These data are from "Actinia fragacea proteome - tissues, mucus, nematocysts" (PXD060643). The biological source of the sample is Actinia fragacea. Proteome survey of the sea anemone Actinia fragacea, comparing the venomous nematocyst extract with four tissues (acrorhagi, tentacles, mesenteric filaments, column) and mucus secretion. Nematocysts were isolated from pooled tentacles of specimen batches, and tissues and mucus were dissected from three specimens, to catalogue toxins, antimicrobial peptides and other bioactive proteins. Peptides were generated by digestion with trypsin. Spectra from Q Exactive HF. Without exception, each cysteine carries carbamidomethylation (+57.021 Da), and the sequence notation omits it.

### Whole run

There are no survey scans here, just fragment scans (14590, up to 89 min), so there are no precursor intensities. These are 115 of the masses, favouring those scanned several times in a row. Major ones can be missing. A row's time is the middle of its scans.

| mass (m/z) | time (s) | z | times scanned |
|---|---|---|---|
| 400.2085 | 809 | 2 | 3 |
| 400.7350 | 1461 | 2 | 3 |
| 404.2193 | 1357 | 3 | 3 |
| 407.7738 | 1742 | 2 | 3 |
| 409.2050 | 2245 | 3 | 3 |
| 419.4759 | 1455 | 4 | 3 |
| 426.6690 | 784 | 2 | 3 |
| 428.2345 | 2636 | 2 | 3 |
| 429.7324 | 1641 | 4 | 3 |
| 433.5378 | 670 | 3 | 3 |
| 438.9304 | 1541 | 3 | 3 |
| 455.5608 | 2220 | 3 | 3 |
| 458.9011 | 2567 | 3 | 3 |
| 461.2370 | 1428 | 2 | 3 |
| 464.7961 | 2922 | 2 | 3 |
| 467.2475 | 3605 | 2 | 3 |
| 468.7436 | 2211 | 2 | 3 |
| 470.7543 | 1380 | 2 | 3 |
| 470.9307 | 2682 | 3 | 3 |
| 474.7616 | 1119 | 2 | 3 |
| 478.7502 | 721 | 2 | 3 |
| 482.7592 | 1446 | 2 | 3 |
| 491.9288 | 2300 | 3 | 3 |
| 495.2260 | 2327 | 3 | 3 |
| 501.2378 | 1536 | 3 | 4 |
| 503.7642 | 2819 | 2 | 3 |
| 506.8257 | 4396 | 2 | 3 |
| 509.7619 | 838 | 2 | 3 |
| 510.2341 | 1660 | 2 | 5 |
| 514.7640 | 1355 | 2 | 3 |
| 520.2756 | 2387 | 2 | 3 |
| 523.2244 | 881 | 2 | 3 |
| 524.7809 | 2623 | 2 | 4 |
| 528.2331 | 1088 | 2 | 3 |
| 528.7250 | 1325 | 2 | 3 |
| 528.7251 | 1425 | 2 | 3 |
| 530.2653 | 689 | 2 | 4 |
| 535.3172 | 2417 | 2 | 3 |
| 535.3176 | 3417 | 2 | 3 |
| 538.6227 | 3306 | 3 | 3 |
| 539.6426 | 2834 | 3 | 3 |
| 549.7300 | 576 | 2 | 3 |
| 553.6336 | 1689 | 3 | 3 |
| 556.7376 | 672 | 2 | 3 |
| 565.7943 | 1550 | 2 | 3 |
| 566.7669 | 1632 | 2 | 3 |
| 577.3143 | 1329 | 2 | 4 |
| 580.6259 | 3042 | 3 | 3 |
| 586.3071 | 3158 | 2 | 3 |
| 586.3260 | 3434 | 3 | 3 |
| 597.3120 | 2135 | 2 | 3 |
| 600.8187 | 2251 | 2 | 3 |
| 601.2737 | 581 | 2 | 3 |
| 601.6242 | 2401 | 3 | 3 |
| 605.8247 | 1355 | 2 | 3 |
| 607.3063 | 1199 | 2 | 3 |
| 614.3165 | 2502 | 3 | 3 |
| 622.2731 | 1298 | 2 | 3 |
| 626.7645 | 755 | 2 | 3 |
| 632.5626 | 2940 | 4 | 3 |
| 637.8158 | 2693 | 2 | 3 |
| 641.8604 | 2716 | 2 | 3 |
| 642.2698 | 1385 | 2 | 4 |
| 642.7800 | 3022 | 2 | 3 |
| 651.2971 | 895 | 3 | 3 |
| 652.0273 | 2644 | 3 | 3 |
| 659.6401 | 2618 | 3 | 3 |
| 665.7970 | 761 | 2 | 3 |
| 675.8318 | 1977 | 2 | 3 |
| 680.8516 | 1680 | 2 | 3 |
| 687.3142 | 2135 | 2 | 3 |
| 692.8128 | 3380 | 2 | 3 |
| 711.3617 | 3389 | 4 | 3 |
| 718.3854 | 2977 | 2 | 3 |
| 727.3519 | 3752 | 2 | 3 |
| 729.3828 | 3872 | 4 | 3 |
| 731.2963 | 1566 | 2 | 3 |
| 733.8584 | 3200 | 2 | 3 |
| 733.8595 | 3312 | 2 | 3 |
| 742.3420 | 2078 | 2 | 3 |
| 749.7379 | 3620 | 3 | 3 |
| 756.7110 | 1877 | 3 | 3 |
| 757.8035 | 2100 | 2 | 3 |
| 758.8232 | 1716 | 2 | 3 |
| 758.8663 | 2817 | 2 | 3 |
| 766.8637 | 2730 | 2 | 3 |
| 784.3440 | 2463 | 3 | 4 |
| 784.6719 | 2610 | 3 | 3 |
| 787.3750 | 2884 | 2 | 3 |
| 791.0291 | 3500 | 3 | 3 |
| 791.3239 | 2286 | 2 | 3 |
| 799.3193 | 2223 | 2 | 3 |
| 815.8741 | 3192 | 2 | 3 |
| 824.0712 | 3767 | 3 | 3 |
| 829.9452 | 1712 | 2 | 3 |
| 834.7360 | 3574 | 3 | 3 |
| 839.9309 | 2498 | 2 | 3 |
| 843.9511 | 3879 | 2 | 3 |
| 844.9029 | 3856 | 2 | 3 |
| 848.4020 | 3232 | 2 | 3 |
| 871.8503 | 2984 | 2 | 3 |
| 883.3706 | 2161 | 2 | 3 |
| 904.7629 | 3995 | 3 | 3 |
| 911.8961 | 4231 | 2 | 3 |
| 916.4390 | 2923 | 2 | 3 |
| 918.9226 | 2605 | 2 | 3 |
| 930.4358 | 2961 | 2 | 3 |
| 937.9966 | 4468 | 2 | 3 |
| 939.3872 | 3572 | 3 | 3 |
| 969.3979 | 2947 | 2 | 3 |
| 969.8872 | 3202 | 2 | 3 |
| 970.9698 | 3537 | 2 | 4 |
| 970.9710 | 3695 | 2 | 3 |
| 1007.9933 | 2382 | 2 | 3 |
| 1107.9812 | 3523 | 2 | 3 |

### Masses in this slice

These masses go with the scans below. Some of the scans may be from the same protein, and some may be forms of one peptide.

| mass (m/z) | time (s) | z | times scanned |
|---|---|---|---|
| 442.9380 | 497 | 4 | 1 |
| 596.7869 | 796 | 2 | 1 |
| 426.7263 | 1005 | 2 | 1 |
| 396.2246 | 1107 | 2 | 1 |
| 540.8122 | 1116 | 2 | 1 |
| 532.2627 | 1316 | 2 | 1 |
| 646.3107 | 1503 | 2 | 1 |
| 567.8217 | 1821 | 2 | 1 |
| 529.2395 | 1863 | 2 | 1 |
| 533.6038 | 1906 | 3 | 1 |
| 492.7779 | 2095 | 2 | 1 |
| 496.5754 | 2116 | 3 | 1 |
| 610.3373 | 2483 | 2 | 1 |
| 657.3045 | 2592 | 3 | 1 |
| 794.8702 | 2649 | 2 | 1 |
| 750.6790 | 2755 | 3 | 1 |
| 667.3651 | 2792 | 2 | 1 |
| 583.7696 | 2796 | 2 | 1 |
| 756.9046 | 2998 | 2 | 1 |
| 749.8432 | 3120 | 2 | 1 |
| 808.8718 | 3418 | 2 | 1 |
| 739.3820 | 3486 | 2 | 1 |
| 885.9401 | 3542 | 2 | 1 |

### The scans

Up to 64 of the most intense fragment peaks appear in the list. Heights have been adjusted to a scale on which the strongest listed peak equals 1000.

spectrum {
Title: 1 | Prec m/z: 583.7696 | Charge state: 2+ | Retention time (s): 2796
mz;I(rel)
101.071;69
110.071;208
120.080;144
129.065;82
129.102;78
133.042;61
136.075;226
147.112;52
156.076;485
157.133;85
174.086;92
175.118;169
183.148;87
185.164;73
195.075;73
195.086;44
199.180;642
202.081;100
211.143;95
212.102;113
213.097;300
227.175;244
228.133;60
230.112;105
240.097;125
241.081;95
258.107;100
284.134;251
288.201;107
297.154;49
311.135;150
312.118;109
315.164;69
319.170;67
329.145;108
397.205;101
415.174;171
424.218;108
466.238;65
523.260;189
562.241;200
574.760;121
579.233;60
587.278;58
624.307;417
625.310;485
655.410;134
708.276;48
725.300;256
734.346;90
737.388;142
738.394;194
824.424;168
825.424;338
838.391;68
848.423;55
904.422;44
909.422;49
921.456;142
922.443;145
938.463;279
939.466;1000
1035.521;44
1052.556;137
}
Fragment annotation:
156.076 → y1
213.097 → y2
284.134 → y3
415.174 → y4
562.241 → y5
725.300 → y6
838.391 → y7
909.422 → y8
258.107 → b2
329.145 → b3
195.086 → y2-H2O
240.097 → b2-H2O
241.081 → b2-NH3
311.135 → b3-H2O
312.118 → b3-NH3
424.218 → b4-H2O
587.278 → b5-H2O
734.346 → b6-H2O
101.071 → a1
230.112 → a2
574.760 → parent-H2O(2+)
110.071 → imm H
120.080 → imm F
136.075 → imm Y
Suggested sequence: QEAIYFMAGH (prob. 99%)

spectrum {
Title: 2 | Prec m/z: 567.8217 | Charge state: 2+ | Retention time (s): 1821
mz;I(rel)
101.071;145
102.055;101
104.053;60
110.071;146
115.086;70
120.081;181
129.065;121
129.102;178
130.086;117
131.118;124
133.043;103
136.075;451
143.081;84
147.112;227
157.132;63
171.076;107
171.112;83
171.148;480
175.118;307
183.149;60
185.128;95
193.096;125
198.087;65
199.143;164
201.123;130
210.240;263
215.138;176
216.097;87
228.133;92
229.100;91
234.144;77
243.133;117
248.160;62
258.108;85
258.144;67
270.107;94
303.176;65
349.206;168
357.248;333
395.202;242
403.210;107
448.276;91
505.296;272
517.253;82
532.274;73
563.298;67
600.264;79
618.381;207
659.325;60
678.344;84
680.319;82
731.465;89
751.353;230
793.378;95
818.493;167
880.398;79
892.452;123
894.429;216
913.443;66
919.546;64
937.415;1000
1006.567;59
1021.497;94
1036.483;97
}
Fragment annotation:
147.112 → y1
248.160 → y2
349.206 → y3
448.276 → y4
505.296 → y5
618.381 → y6
731.465 → y7
818.493 → y8
919.546 → y9
1006.567 → y10
129.065 → b2
216.097 → b3
517.253 → b6
129.102 → y1-H2O
130.086 → y1-NH3
198.087 → b3-H2O
101.071 → a2
258.144 → internal GVT
Suggested sequence: GASTSLIGVTTK (prob. 99%)

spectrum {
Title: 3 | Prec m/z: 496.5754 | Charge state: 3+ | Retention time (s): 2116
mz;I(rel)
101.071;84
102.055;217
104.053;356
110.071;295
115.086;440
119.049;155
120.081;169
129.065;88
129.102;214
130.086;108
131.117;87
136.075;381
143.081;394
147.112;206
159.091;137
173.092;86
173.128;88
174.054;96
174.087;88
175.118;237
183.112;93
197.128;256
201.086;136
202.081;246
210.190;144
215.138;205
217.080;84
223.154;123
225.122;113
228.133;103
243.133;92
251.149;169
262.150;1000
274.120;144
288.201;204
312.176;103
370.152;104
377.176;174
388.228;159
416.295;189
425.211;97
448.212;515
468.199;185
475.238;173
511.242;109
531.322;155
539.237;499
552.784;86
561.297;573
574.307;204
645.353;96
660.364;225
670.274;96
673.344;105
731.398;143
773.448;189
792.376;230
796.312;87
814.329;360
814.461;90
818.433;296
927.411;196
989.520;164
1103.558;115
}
Fragment annotation:
175.118 → y1
262.150 → y2
377.176 → y3
448.212 → y4
561.297 → y5
731.398 → y7
818.433 → y8
475.238 → y9(2+)
251.149 → b2
468.199 → b4
539.237 → b5
670.274 → b6
814.329 → b8
927.411 → b9
370.152 → b7-H2O(2+)
796.312 → b8-H2O
223.154 → a2
511.242 → a5
104.053 → imm M
110.071 → imm H
Suggested sequence: HIGCAMSGLIADSR (prob. 99%)

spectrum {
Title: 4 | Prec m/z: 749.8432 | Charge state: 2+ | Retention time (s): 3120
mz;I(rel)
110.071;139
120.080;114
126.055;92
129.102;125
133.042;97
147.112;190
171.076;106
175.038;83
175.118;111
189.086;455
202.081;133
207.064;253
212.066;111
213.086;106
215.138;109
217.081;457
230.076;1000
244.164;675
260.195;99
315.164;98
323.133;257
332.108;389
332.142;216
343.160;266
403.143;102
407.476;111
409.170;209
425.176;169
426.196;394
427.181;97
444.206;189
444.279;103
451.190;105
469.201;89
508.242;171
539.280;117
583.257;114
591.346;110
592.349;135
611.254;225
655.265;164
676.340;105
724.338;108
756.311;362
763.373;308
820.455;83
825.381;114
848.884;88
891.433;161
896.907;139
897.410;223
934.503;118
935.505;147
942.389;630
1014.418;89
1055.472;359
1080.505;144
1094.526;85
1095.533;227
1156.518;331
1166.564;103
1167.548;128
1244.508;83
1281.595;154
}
Fragment annotation:
332.142 → y3
469.201 → y4
655.265 → y6
756.311 → y7
942.389 → y8
1055.472 → y9
1156.518 → y10
230.076 → b2
343.160 → b3
444.206 → b4
217.081 → y2-H2O
451.190 → y4-H2O
212.066 → b2-H2O
426.196 → b4-H2O
427.181 → b4-NH3
539.280 → b5-H2O
202.081 → a2
315.164 → a3
215.138 → internal LT
425.176 → internal TADH
110.071 → imm H
Suggested sequence: DNLTLWTADHPSE (prob. 99%)

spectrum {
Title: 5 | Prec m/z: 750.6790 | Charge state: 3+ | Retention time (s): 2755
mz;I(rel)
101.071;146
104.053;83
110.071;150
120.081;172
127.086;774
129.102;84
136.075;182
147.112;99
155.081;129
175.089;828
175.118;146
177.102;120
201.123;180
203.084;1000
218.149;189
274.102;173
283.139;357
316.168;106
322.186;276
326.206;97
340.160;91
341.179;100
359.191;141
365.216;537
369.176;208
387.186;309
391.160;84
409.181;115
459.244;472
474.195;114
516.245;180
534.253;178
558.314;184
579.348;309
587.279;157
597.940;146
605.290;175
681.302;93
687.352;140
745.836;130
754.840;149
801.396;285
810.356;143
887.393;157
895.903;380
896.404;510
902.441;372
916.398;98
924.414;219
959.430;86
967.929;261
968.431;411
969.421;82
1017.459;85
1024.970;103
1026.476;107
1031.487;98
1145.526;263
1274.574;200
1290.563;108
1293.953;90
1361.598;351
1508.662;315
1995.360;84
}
Fragment annotation:
175.118 → y1
322.186 → y2
459.244 → y3
558.314 → y4
687.352 → y5
801.396 → y6
902.441 → y7
1031.487 → y8
516.245 → y8(2+)
1145.526 → y9
1274.574 → y10
1361.598 → y11
681.302 → y11(2+)
1508.662 → y12
754.840 → y12(2+)
895.903 → y15(2+)
924.414 → y16(2+)
967.929 → y17(2+)
203.084 → b2
316.168 → b3
745.836 → y12-H2O(2+)
810.356 → y13-NH3(2+)
887.393 → y15-NH3(2+)
959.430 → b10-NH3
175.089 → a2
127.086 → internal GP-CO
155.081 → internal GP
201.123 → internal LS
283.139 → internal PGQ
340.160 → internal GPGQ
101.071 → imm Q
104.053 → imm M
110.071 → imm H
120.081 → imm F
896.404 → y15(2+) 13C
968.431 → y17(2+) 13C
Suggested sequence: AMLSGPGQFSENETNEVHFR (prob. 99%)

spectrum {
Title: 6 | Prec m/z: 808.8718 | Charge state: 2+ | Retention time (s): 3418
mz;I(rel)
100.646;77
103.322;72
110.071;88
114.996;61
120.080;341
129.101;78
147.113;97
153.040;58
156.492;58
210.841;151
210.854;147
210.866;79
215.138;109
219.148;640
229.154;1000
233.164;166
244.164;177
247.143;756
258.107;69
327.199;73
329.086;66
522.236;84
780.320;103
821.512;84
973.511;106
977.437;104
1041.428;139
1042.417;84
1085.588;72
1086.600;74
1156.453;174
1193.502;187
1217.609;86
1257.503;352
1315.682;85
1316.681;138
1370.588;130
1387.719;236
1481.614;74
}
Fragment annotation:
147.113 → y1
244.164 → y2
522.236 → y4
780.320 → y6
1041.428 → y8
1156.453 → y9
1257.503 → y10
1370.588 → y11
247.143 → b2
129.101 → y1-H2O
327.199 → y3-CH4SO
977.437 → y8-CH4SO
1193.502 → y10-CH4SO
219.148 → a2
215.138 → internal IT
120.080 → imm F
Suggested sequence: VFITDNFEEMM[+15.9949]PK (prob. 50%); else VFITDNFEEM[+15.9949]MPK (prob. 50%)
Same sequence; the site is what is uncertain.

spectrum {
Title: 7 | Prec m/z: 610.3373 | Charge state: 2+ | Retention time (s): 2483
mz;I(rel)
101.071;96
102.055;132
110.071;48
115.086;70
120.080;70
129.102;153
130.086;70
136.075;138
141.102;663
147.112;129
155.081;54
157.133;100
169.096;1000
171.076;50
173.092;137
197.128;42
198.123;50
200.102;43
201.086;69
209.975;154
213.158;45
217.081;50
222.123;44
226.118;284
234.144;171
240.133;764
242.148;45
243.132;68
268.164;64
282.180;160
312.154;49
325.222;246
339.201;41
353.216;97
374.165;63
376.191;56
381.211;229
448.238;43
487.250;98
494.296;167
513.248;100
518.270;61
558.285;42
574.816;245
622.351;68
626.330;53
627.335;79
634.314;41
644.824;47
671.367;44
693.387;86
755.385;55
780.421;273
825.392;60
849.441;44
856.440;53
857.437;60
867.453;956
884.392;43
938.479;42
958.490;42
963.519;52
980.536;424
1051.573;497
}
Fragment annotation:
147.112 → y1
234.144 → y2
381.211 → y3
494.296 → y4
622.351 → y5
693.387 → y6
780.421 → y7
867.453 → y8
980.536 → y9
1051.573 → y10
574.816 → y11(2+)
169.096 → b2
240.133 → b3
353.216 → b4
129.102 → y1-H2O
130.086 → y1-NH3
849.441 → y8-H2O
963.519 → y9-NH3
222.123 → b3-H2O
141.102 → a2
325.222 → a4
200.102 → internal AQ
242.148 → internal QI
282.180 → internal PAI
374.165 → internal SSAQ
101.071 → imm Q
120.080 → imm F
Suggested sequence: APAISSAQIFSK (prob. 99%)

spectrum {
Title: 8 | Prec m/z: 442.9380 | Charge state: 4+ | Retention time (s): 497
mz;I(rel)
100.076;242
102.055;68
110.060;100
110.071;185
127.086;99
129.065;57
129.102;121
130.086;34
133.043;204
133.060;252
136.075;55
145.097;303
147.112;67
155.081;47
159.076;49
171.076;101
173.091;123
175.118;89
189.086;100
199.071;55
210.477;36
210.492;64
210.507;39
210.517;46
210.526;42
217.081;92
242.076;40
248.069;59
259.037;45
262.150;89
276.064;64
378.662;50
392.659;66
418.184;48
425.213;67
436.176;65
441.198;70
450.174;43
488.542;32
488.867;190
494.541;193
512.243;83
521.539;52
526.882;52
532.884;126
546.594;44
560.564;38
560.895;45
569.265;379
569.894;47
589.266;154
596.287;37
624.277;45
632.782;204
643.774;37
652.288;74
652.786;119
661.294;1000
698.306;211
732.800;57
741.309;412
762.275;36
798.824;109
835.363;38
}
Fragment annotation:
175.118 → y1
262.150 → y2
425.213 → y3
512.243 → y4
569.265 → y5
698.306 → y6
835.363 → y7
418.184 → y7(2+)
589.266 → y10(2+)
632.782 → y11(2+)
661.294 → y12(2+)
441.198 → y12(3+)
741.309 → y13(2+)
494.541 → y13(3+)
798.824 → y14(2+)
532.884 → y14(3+)
173.091 → b2
652.288 → y12-H2O(2+)
652.786 → y12-NH3(2+)
732.800 → y13-NH3(2+)
155.081 → b2-H2O
145.097 → a2
189.086 → internal TD-CO
199.071 → internal TD-H2O
217.081 → internal TD
248.069 → internal DC-CO
276.064 → internal DC
102.055 → imm E
110.071 → imm H
133.043 → imm C(cam)
136.075 → imm Y
Suggested sequence: ATDCGSGREHEGSYSR (prob. 99%)

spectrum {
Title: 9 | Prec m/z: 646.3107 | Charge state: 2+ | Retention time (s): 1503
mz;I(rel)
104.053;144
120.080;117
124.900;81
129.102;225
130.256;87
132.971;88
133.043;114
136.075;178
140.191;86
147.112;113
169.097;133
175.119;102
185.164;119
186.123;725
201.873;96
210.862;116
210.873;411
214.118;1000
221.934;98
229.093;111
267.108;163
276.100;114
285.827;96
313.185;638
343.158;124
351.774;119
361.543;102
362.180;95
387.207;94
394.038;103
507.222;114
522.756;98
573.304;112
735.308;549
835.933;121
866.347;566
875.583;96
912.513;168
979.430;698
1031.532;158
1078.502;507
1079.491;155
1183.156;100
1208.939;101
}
Fragment annotation:
147.112 → y1
507.222 → y4
735.308 → y7
866.347 → y8
979.430 → y9
1078.502 → y10
214.118 → b2
313.185 → b3
129.102 → y1-H2O
186.123 → a2
229.093 → internal GGN
104.053 → imm M
133.043 → imm C(cam)
Suggested sequence: NVVIMGGNCEAK (prob. 99%)

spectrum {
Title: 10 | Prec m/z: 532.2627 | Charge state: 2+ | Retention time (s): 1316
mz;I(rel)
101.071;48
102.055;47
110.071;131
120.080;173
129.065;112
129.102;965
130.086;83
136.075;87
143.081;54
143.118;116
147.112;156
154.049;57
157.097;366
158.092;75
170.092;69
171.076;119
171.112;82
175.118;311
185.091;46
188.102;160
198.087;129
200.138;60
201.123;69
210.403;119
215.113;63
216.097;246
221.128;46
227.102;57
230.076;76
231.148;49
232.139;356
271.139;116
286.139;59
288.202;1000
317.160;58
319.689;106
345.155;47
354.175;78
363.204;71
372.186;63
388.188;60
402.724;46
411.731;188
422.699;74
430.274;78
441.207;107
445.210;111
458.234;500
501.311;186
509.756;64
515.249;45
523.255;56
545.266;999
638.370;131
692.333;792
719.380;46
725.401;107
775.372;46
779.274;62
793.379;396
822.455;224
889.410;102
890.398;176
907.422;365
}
Fragment annotation:
175.118 → y1
232.139 → y2
458.234 → y4
545.266 → y5
692.333 → y6
793.379 → y7
907.422 → y8
157.097 → b2
271.139 → b3
372.186 → b4
158.092 → y1-NH3
215.113 → y2-NH3
441.207 → y4-NH3
775.372 → y7-H2O
388.188 → y7-H2O(2+)
890.398 → y8-NH3
445.210 → y8-H2O(2+)
354.175 → b4-H2O
129.102 → a2
523.255 → parent-H2O(2+)
185.091 → internal SP
188.102 → internal NT-CO
198.087 → internal NT-H2O
216.097 → internal NT
227.102 → internal PE
102.055 → imm E
120.080 → imm F
Suggested sequence: GVNTFSPEGR (prob. 99%)

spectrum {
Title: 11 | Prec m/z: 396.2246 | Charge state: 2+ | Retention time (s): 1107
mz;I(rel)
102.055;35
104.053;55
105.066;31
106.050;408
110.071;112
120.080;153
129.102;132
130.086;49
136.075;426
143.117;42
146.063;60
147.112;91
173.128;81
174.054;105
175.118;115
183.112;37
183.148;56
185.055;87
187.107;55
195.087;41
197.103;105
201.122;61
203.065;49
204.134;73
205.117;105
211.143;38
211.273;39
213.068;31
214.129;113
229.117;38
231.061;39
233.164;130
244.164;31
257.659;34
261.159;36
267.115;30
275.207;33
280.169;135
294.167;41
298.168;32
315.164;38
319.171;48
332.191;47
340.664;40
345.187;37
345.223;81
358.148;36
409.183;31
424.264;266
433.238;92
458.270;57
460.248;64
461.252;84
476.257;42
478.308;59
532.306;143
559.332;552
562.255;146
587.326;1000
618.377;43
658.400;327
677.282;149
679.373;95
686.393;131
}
Fragment annotation: none
Suggested sequence: no peptide assigned

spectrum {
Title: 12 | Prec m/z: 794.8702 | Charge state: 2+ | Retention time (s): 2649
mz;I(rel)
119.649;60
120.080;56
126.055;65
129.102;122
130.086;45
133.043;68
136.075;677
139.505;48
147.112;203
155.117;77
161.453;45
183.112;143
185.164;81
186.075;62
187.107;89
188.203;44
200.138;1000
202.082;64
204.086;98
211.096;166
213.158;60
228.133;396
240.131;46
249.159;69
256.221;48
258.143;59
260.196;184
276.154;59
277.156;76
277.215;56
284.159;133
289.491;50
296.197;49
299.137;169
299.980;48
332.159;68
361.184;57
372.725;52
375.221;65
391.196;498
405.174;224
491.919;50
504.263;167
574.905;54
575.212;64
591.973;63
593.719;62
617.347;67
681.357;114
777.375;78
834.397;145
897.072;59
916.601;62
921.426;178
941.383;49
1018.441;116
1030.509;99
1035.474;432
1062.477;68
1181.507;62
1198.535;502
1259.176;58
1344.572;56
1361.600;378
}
Fragment annotation:
147.112 → y1
260.196 → y2
375.221 → y3
504.263 → y4
617.347 → y5
777.375 → y6
834.397 → y7
921.426 → y8
1035.474 → y9
1198.535 → y10
1361.600 → y11
228.133 → b2
391.196 → b3
129.102 → y1-H2O
130.086 → y1-NH3
1018.441 → y9-NH3
1181.507 → y10-NH3
1344.572 → y11-NH3
200.138 → a2
202.082 → internal NS
249.159 → internal LY-CO
277.156 → internal LY
133.043 → imm C(cam)
136.075 → imm Y
Suggested sequence: NLYYNSGCIEDIK (prob. 99%)

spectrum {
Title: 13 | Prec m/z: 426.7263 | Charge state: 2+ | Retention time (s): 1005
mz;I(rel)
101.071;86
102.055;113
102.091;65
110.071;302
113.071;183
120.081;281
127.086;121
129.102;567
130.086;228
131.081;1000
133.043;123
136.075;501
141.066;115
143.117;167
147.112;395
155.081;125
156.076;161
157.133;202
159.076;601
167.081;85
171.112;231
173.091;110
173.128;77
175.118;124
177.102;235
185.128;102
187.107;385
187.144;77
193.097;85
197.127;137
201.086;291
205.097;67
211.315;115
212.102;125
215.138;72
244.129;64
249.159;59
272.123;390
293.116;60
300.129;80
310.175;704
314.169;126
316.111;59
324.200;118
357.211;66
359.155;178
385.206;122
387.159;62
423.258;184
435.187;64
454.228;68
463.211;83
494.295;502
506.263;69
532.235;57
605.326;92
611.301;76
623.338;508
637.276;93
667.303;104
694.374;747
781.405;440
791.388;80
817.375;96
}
Fragment annotation:
147.112 → y1
310.175 → y2
423.258 → y3
494.295 → y4
623.338 → y5
694.374 → y6
781.405 → y7
159.076 → b2
359.155 → b4
129.102 → y1-H2O
130.086 → y1-NH3
605.326 → y5-H2O
141.066 → b2-H2O
212.102 → b3-H2O
131.081 → a2
157.133 → internal AL-CO
173.091 → internal AE-CO
185.128 → internal AL
201.086 → internal AE
272.123 → internal AEA
314.169 → internal EAL
385.206 → internal AEAL
102.055 → imm E
136.075 → imm Y
Suggested sequence: ASAEALYK (prob. 99%)

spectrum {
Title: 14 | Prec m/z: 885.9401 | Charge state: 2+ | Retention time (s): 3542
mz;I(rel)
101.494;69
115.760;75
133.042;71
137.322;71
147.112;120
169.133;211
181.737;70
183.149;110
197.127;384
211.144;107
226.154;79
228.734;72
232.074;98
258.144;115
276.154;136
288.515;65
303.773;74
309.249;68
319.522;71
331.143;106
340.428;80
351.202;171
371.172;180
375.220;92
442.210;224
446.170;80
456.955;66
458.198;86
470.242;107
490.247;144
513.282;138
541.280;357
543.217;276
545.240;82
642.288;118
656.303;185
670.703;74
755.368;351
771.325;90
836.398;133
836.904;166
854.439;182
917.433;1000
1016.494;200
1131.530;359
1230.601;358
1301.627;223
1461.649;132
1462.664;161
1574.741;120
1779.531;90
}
Fragment annotation:
147.112 → y1
276.154 → y2
375.220 → y3
490.247 → y4
917.433 → y8
1016.494 → y9
1131.530 → y10
1230.601 → y11
1301.627 → y12
1461.649 → y13
1574.741 → y14
836.398 → y15(2+)
197.127 → b2
470.242 → b4
541.280 → b5
755.368 → b7
854.439 → b8
258.144 → y2-H2O
169.133 → a2
513.282 → a5
183.149 → internal PL-CO
211.144 → internal PL
232.074 → internal CA
331.143 → internal CAV
371.172 → internal PLC
442.210 → internal PLCA
446.170 → internal CAVD
458.198 → internal GWDV
543.217 → internal PSGWD
642.288 → internal PSGWDV
656.303 → internal PLCAVD
133.042 → imm C(cam)
836.904 → y15(2+) 13C
1462.664 → y13 13C
Suggested sequence: VPLCAVDVPSGWDVEK (prob. 99%)

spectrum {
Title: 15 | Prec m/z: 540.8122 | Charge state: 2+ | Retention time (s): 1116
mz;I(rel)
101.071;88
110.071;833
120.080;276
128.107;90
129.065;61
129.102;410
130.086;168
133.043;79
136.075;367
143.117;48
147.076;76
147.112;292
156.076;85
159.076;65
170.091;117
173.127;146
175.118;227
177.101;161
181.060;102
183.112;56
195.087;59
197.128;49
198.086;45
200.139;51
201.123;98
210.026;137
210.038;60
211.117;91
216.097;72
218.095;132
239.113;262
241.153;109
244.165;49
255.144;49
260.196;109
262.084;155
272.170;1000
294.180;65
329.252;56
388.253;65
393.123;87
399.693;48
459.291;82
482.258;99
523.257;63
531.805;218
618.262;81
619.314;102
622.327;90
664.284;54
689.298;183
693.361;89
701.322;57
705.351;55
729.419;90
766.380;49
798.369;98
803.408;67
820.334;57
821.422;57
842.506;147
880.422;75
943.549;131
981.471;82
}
Fragment annotation:
147.112 → y1
260.196 → y2
388.253 → y3
459.291 → y4
729.419 → y7
842.506 → y8
943.549 → y9
239.113 → b2
523.257 → b5
622.327 → b6
693.361 → b7
821.422 → b8
129.102 → y1-H2O
130.086 → y1-NH3
803.408 → b8-H2O
211.117 → a2
531.805 → parent-H2O(2+)
101.071 → imm Q
110.071 → imm H
Suggested sequence: HTLGNVAQLK (prob. 99%)
Probably co-isolated: VTNFHTSFK/2 at m/z 540.78, with b2 201.123, y2 294.180, y4 482.258, y5 619.314, y6 766.380, y7 880.422, y8 981.471

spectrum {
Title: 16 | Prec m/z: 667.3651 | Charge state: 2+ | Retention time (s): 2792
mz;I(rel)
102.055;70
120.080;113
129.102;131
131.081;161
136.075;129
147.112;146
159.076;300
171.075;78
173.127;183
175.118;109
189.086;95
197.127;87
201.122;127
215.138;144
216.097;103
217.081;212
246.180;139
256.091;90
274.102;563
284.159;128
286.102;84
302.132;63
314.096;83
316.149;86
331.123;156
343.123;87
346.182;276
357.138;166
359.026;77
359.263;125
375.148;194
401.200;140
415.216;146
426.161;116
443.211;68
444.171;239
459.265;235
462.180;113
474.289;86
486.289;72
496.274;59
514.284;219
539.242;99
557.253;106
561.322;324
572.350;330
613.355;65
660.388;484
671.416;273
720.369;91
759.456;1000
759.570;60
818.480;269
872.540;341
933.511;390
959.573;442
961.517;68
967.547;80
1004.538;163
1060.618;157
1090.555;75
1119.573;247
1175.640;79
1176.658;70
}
Fragment annotation:
147.112 → y1
246.180 → y2
359.263 → y3
474.289 → y4
561.322 → y5
660.388 → y6
759.456 → y7
872.540 → y8
959.573 → y9
1060.618 → y10
1175.640 → y11
159.076 → b2
274.102 → b3
375.148 → b4
462.180 → b5
129.102 → y1-H2O
256.091 → b3-H2O
357.138 → b4-H2O
444.171 → b5-H2O
557.253 → b6-H2O
131.081 → a2
171.075 → internal TS-H2O
173.127 → internal SI-CO
189.086 → internal TS
201.122 → internal SI
217.081 → internal DT
302.132 → internal VSD
316.149 → internal SDI
401.200 → internal VVSD
415.216 → internal VSDI
Suggested sequence: TGDTSIVVSDIVK (prob. 99%)

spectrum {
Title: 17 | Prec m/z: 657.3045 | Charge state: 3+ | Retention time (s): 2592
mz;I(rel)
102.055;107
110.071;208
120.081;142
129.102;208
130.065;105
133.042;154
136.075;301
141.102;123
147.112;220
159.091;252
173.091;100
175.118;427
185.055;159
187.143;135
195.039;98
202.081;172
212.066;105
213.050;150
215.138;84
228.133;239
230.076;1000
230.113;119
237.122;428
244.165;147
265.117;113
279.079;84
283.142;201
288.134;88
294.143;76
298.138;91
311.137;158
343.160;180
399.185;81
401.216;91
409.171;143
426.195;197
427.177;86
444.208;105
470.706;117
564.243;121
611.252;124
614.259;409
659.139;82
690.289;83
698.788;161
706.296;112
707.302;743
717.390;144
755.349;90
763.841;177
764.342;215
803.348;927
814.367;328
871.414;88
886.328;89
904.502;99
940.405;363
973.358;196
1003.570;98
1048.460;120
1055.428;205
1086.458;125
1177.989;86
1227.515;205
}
Compared with scan 4, this peptide measures about 471.22 Da heavier. Recurring here: scan 4's b2, b3 and b4. Shifted by that mass: that scan's y3 to 803.348 (y7 here), y4 to 940.405 (y8 here), y7 to 1227.515 (y11 here).
Fragment annotation:
175.118 → y1
706.296 → y6
803.348 → y7
940.405 → y8
470.706 → y8(2+)
1055.428 → y9
1227.515 → y11
614.259 → y11(2+)
707.302 → y12(2+)
763.841 → y13(2+)
814.367 → y14(2+)
230.076 → b2
343.160 → b3
444.208 → b4
698.788 → y12-NH3(2+)
212.066 → b2-H2O
213.050 → b2-NH3
426.195 → b4-H2O
427.177 → b4-NH3
202.081 → a2
173.091 → internal TA
187.143 → internal LT-CO
215.138 → internal LT
228.133 → internal NL
288.134 → internal WT
401.216 → internal TLW
102.055 → imm E
110.071 → imm H
159.091 → imm W
764.342 → y13(2+) 13C
Suggested sequence: DNLTLWTADHPSEEADR (prob. 99%)

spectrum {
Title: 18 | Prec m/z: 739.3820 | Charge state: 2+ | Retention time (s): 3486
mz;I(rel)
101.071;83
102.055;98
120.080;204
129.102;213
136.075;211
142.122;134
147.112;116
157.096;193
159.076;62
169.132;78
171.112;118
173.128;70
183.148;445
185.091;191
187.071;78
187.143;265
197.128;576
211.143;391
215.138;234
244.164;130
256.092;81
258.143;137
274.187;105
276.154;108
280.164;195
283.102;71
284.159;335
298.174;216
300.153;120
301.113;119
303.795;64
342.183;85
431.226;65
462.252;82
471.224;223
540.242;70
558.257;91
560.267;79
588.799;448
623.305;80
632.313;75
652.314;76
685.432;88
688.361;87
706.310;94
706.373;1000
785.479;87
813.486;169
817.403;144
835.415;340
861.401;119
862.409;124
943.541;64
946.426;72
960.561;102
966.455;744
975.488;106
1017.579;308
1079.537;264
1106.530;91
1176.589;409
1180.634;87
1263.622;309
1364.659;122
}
Fragment annotation:
147.112 → y1
276.154 → y2
462.252 → y4
706.373 → y6
835.415 → y7
966.455 → y8
1079.537 → y9
1176.589 → y10
588.799 → y10(2+)
1263.622 → y11
632.313 → y11(2+)
1364.659 → y12
215.138 → b2
129.102 → y1-H2O
258.143 → y2-H2O
688.361 → y6-H2O
817.403 → y7-H2O
623.305 → y11-H2O(2+)
197.128 → b2-H2O
284.159 → b3-H2O
187.143 → a2
157.096 → internal SP-CO
183.148 → internal PL-CO
185.091 → internal SP
211.143 → internal PL
280.164 → internal SPL-H2O
298.174 → internal SPL
342.183 → internal PLM
431.226 → internal PFSV
471.224 → internal PLME
560.267 → internal PFSVE
102.055 → imm E
120.080 → imm F
Suggested sequence: ITSPLMEPFSVEK (prob. 99%)

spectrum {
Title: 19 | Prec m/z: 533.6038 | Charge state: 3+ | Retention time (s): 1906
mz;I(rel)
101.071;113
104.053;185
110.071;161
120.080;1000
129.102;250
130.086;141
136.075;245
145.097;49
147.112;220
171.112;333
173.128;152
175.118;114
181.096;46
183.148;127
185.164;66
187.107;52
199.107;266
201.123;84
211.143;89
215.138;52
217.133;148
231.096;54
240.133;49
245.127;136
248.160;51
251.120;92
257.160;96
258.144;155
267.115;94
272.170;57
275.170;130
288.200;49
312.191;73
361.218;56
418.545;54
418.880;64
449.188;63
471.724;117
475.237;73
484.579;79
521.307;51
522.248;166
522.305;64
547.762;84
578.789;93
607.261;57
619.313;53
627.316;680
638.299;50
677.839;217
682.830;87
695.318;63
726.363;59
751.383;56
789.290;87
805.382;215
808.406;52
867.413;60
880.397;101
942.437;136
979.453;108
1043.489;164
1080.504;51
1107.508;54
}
Fragment annotation:
147.112 → y1
275.170 → y2
805.382 → y7
942.437 → y8
471.724 → y8(2+)
1043.489 → y9
522.248 → y9(2+)
578.789 → y10(2+)
627.316 → y11(2+)
418.545 → y11(3+)
677.839 → y12(2+)
726.363 → y13(2+)
484.579 → y13(3+)
245.127 → b2
547.762 → b10(2+)
129.102 → y1-H2O
130.086 → y1-NH3
257.160 → y2-H2O
258.144 → y2-NH3
217.133 → a2
171.112 → internal PT-CO
181.096 → internal PT-H2O
183.148 → internal PI-CO
199.107 → internal PT
211.143 → internal PI
215.138 → internal IT
312.191 → internal TPI
101.071 → imm Q
104.053 → imm M
110.071 → imm H
120.080 → imm F
418.880 → y11(3+) 13C
Suggested sequence: FPTPITHGENMVQK (prob. 99%)

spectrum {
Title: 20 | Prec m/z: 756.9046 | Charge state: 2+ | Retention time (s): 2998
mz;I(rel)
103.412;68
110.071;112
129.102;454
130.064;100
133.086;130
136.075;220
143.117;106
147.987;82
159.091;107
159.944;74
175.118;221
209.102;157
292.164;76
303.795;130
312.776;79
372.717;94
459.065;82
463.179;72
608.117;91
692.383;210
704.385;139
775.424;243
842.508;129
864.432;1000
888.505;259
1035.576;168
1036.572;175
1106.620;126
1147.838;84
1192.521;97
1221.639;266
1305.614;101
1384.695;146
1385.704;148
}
Fragment annotation:
175.118 → y1
704.385 → y6
775.424 → y7
888.505 → y8
1035.576 → y9
1106.620 → y10
1221.639 → y11
1384.695 → y12
292.164 → b2
136.075 → imm Y
1036.572 → y9 13C
1385.704 → y12 13C
Suggested sequence: KYDAFLASESLIR (prob. 99%)

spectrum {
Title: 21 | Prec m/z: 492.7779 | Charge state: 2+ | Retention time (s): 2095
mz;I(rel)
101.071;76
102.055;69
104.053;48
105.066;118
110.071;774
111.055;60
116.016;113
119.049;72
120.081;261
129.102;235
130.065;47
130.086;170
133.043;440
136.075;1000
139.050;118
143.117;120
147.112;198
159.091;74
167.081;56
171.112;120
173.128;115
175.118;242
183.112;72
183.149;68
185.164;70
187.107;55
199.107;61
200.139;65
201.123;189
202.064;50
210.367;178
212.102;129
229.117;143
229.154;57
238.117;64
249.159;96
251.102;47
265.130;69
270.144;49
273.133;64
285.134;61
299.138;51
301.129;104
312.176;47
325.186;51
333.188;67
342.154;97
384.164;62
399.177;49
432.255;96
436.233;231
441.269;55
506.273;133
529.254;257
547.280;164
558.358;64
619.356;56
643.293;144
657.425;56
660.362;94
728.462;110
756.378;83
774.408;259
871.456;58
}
Fragment annotation:
175.118 → y1
333.188 → y3
432.255 → y4
547.280 → y5
660.362 → y6
774.408 → y7
871.456 → y8
436.233 → y8(2+)
325.186 → b3
183.149 → a2
Suggested sequence: IPNIDVTGR (prob. 99%)

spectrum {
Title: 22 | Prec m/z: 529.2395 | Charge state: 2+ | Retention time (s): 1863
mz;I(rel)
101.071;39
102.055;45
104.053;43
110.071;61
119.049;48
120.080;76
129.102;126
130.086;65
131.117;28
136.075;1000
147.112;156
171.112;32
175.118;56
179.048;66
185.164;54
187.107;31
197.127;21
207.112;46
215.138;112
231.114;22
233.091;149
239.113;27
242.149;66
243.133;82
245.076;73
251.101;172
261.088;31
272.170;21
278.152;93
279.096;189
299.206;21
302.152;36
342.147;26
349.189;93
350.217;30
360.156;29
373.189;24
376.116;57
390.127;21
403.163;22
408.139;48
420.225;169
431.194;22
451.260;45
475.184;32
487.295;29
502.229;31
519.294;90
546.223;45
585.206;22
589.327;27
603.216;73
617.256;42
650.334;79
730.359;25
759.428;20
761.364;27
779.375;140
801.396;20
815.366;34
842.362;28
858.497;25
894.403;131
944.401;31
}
Fragment annotation:
147.112 → y1
278.152 → y2
349.189 → y3
420.225 → y4
519.294 → y5
650.334 → y6
779.375 → y7
894.403 → y8
279.096 → b2
408.139 → b3
129.102 → y1-H2O
130.086 → y1-NH3
761.364 → y7-H2O
261.088 → b2-H2O
390.127 → b3-H2O
251.101 → a2
171.112 → internal VA
231.114 → internal MV
242.149 → internal VAA
245.076 → internal DE
302.152 → internal MVA
342.147 → internal EMV-H2O
360.156 → internal EMV
373.189 → internal MVAA
376.116 → internal DEM
431.194 → internal EMVA
475.184 → internal DEMV
102.055 → imm E
104.053 → imm M
136.075 → imm Y
Suggested sequence: YDEMVAAMK (prob. 99%)

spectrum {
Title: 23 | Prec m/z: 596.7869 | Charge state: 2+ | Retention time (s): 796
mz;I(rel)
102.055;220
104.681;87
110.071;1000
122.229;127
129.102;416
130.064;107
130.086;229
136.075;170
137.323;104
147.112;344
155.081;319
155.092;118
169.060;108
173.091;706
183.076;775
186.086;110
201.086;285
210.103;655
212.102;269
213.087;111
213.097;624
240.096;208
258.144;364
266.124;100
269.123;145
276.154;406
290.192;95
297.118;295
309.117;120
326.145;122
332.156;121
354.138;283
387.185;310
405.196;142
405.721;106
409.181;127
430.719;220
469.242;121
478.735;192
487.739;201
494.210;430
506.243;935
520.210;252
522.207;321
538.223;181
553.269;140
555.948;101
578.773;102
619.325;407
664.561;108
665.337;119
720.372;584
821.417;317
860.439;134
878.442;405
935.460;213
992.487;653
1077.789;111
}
Fragment annotation:
147.112 → y1
276.154 → y2
405.196 → y3
506.243 → y4
619.325 → y5
720.372 → y6
821.417 → y7
878.442 → y8
935.460 → y9
992.487 → y10
201.086 → b2
129.102 → y1-H2O
130.086 → y1-NH3
258.144 → y2-H2O
387.185 → y3-H2O
860.439 → y8-H2O
430.719 → y8-H2O(2+)
487.739 → y10-H2O(2+)
183.076 → b2-H2O
240.096 → b3-H2O
297.118 → b4-H2O
354.138 → b5-H2O
102.055 → a1
173.091 → a2
186.086 → internal AGG
Suggested sequence: EAGGGTTITEEK (prob. 99%)

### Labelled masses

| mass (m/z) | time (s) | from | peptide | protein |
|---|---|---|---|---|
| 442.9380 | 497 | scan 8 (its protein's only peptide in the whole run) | ATDCGSGREHEGSYSR | Uncharacterized protein LOC116306945 (A0A6P8IZI0) (rests on one peptide) |
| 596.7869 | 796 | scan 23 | EAGGGTTITEEK | Microtubule-associated protein 1B-like (A0A6P8IAZ9) |
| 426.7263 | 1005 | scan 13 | ASAEALYK | Annexin (A0A6P8HTJ7) |
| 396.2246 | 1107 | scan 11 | no label | - |
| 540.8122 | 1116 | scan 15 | HTLGNVAQLK | Microtubule-associated protein 1B-like (A0A6P8IAZ9) |
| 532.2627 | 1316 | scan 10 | GVNTFSPEGR | Proteasome subunit alpha type (A0A6P8IZM9) |
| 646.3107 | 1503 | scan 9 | NVVIMGGNCEAK | Inosine-uridine preferring nucleoside hydrolase-like (A0A6P8ISL4) |
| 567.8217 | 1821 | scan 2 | GASTSLIGVTTK | Inosine-uridine preferring nucleoside hydrolase-like (A0A6P8ISL4) |
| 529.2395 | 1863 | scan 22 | YDEMVAAMK | 14-3-3-like protein (A0A6P8IWK4) |
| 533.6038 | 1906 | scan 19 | FPTPITHGENMVQK | Ribosomal protein (A0A6P8IAQ9) |
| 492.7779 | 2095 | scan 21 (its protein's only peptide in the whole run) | IPNIDVTGR | Xanthine dehydrogenase/oxidase-like isoform X1 (A0A6P8IZV5) (rests on one peptide) |
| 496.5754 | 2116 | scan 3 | HIGCAMSGLIADSR | Proteasome subunit alpha type (A0A6P8IZM9) |
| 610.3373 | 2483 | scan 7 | APAISSAQIFSK | Uncharacterized protein LOC116305864 (A0A6P8J0K9) |
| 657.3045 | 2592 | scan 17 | DNLTLWTADHPSEEADR | 14-3-3-like protein (A0A6P8IWK4) |
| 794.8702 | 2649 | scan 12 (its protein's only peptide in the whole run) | NLYYNSGCIEDIK | Glycine N-methyltransferase (A0A6P8HN73) (rests on one peptide) |
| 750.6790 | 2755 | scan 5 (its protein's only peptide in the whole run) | AMLSGPGQFSENETNEVHFR | Elongin-C (A0A6P8IC78) (rests on one peptide) |
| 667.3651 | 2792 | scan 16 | TGDTSIVVSDIVK | Tight junction protein ZO-1-like isoform X1 (A0A6P8J083) |
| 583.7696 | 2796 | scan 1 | QEAIYFMAGH | Endoplasmin-like (A0A6P8IX34) |
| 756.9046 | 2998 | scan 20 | KYDAFLASESLIR | Ribosomal protein (A0A6P8IAQ9) |
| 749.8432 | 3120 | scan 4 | DNLTLWTADHPSE | 14-3-3-like protein (A0A6P8IWK4) |
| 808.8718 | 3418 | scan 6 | VFITDNFEEMM[+15.9949]PK (site uncertain) | Endoplasmin-like (A0A6P8IX34) |
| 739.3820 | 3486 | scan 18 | ITSPLMEPFSVEK | Proteasome subunit alpha type (A0A6P8IZM9) |
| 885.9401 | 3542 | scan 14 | VPLCAVDVPSGWDVEK | NAD(P)H-hydrate epimerase (A0A6P8H803) |

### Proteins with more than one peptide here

- Scans 1 and 6: 2 peptides of Endoplasmin-like (LOC116304863, A0A6P8IX34, Actinia tenebrosa). These scans cover residues 452-464 and 571-580 of its 859 residues.
- Scans 2 and 9: 2 peptides of Inosine-uridine preferring nucleoside hydrolase-like (LOC116304388, A0A6P8ISL4, Actinia tenebrosa). These scans cover residues 67-78 and 150-161 of its 317 residues.
- Scans 3, 10 and 18: 3 peptides of Proteasome subunit alpha type (LOC116305451, A0A6P8IZM9, Actinia tenebrosa). These scans cover residues 11-20, 54-66 and 73-86 of its 242 residues.
- Scans 4, 17 and 22: 3 peptides of 14-3-3-like protein (LOC116304787, A0A6P8IWK4, Actinia tenebrosa). These scans cover residues 20-28 and 229-245 of its 260 residues.
- Scans 15 and 23: 2 peptides of Microtubule-associated protein 1B-like (LOC116297751, A0A6P8IAZ9, Actinia tenebrosa). These scans cover residues 205-214 and 682-693 of its 908 residues.
- Scans 19 and 20: 2 peptides of Ribosomal protein (LOC116298102, A0A6P8IAQ9, Actinia tenebrosa). These scans cover residues 105-117 and 133-146 of its 216 residues.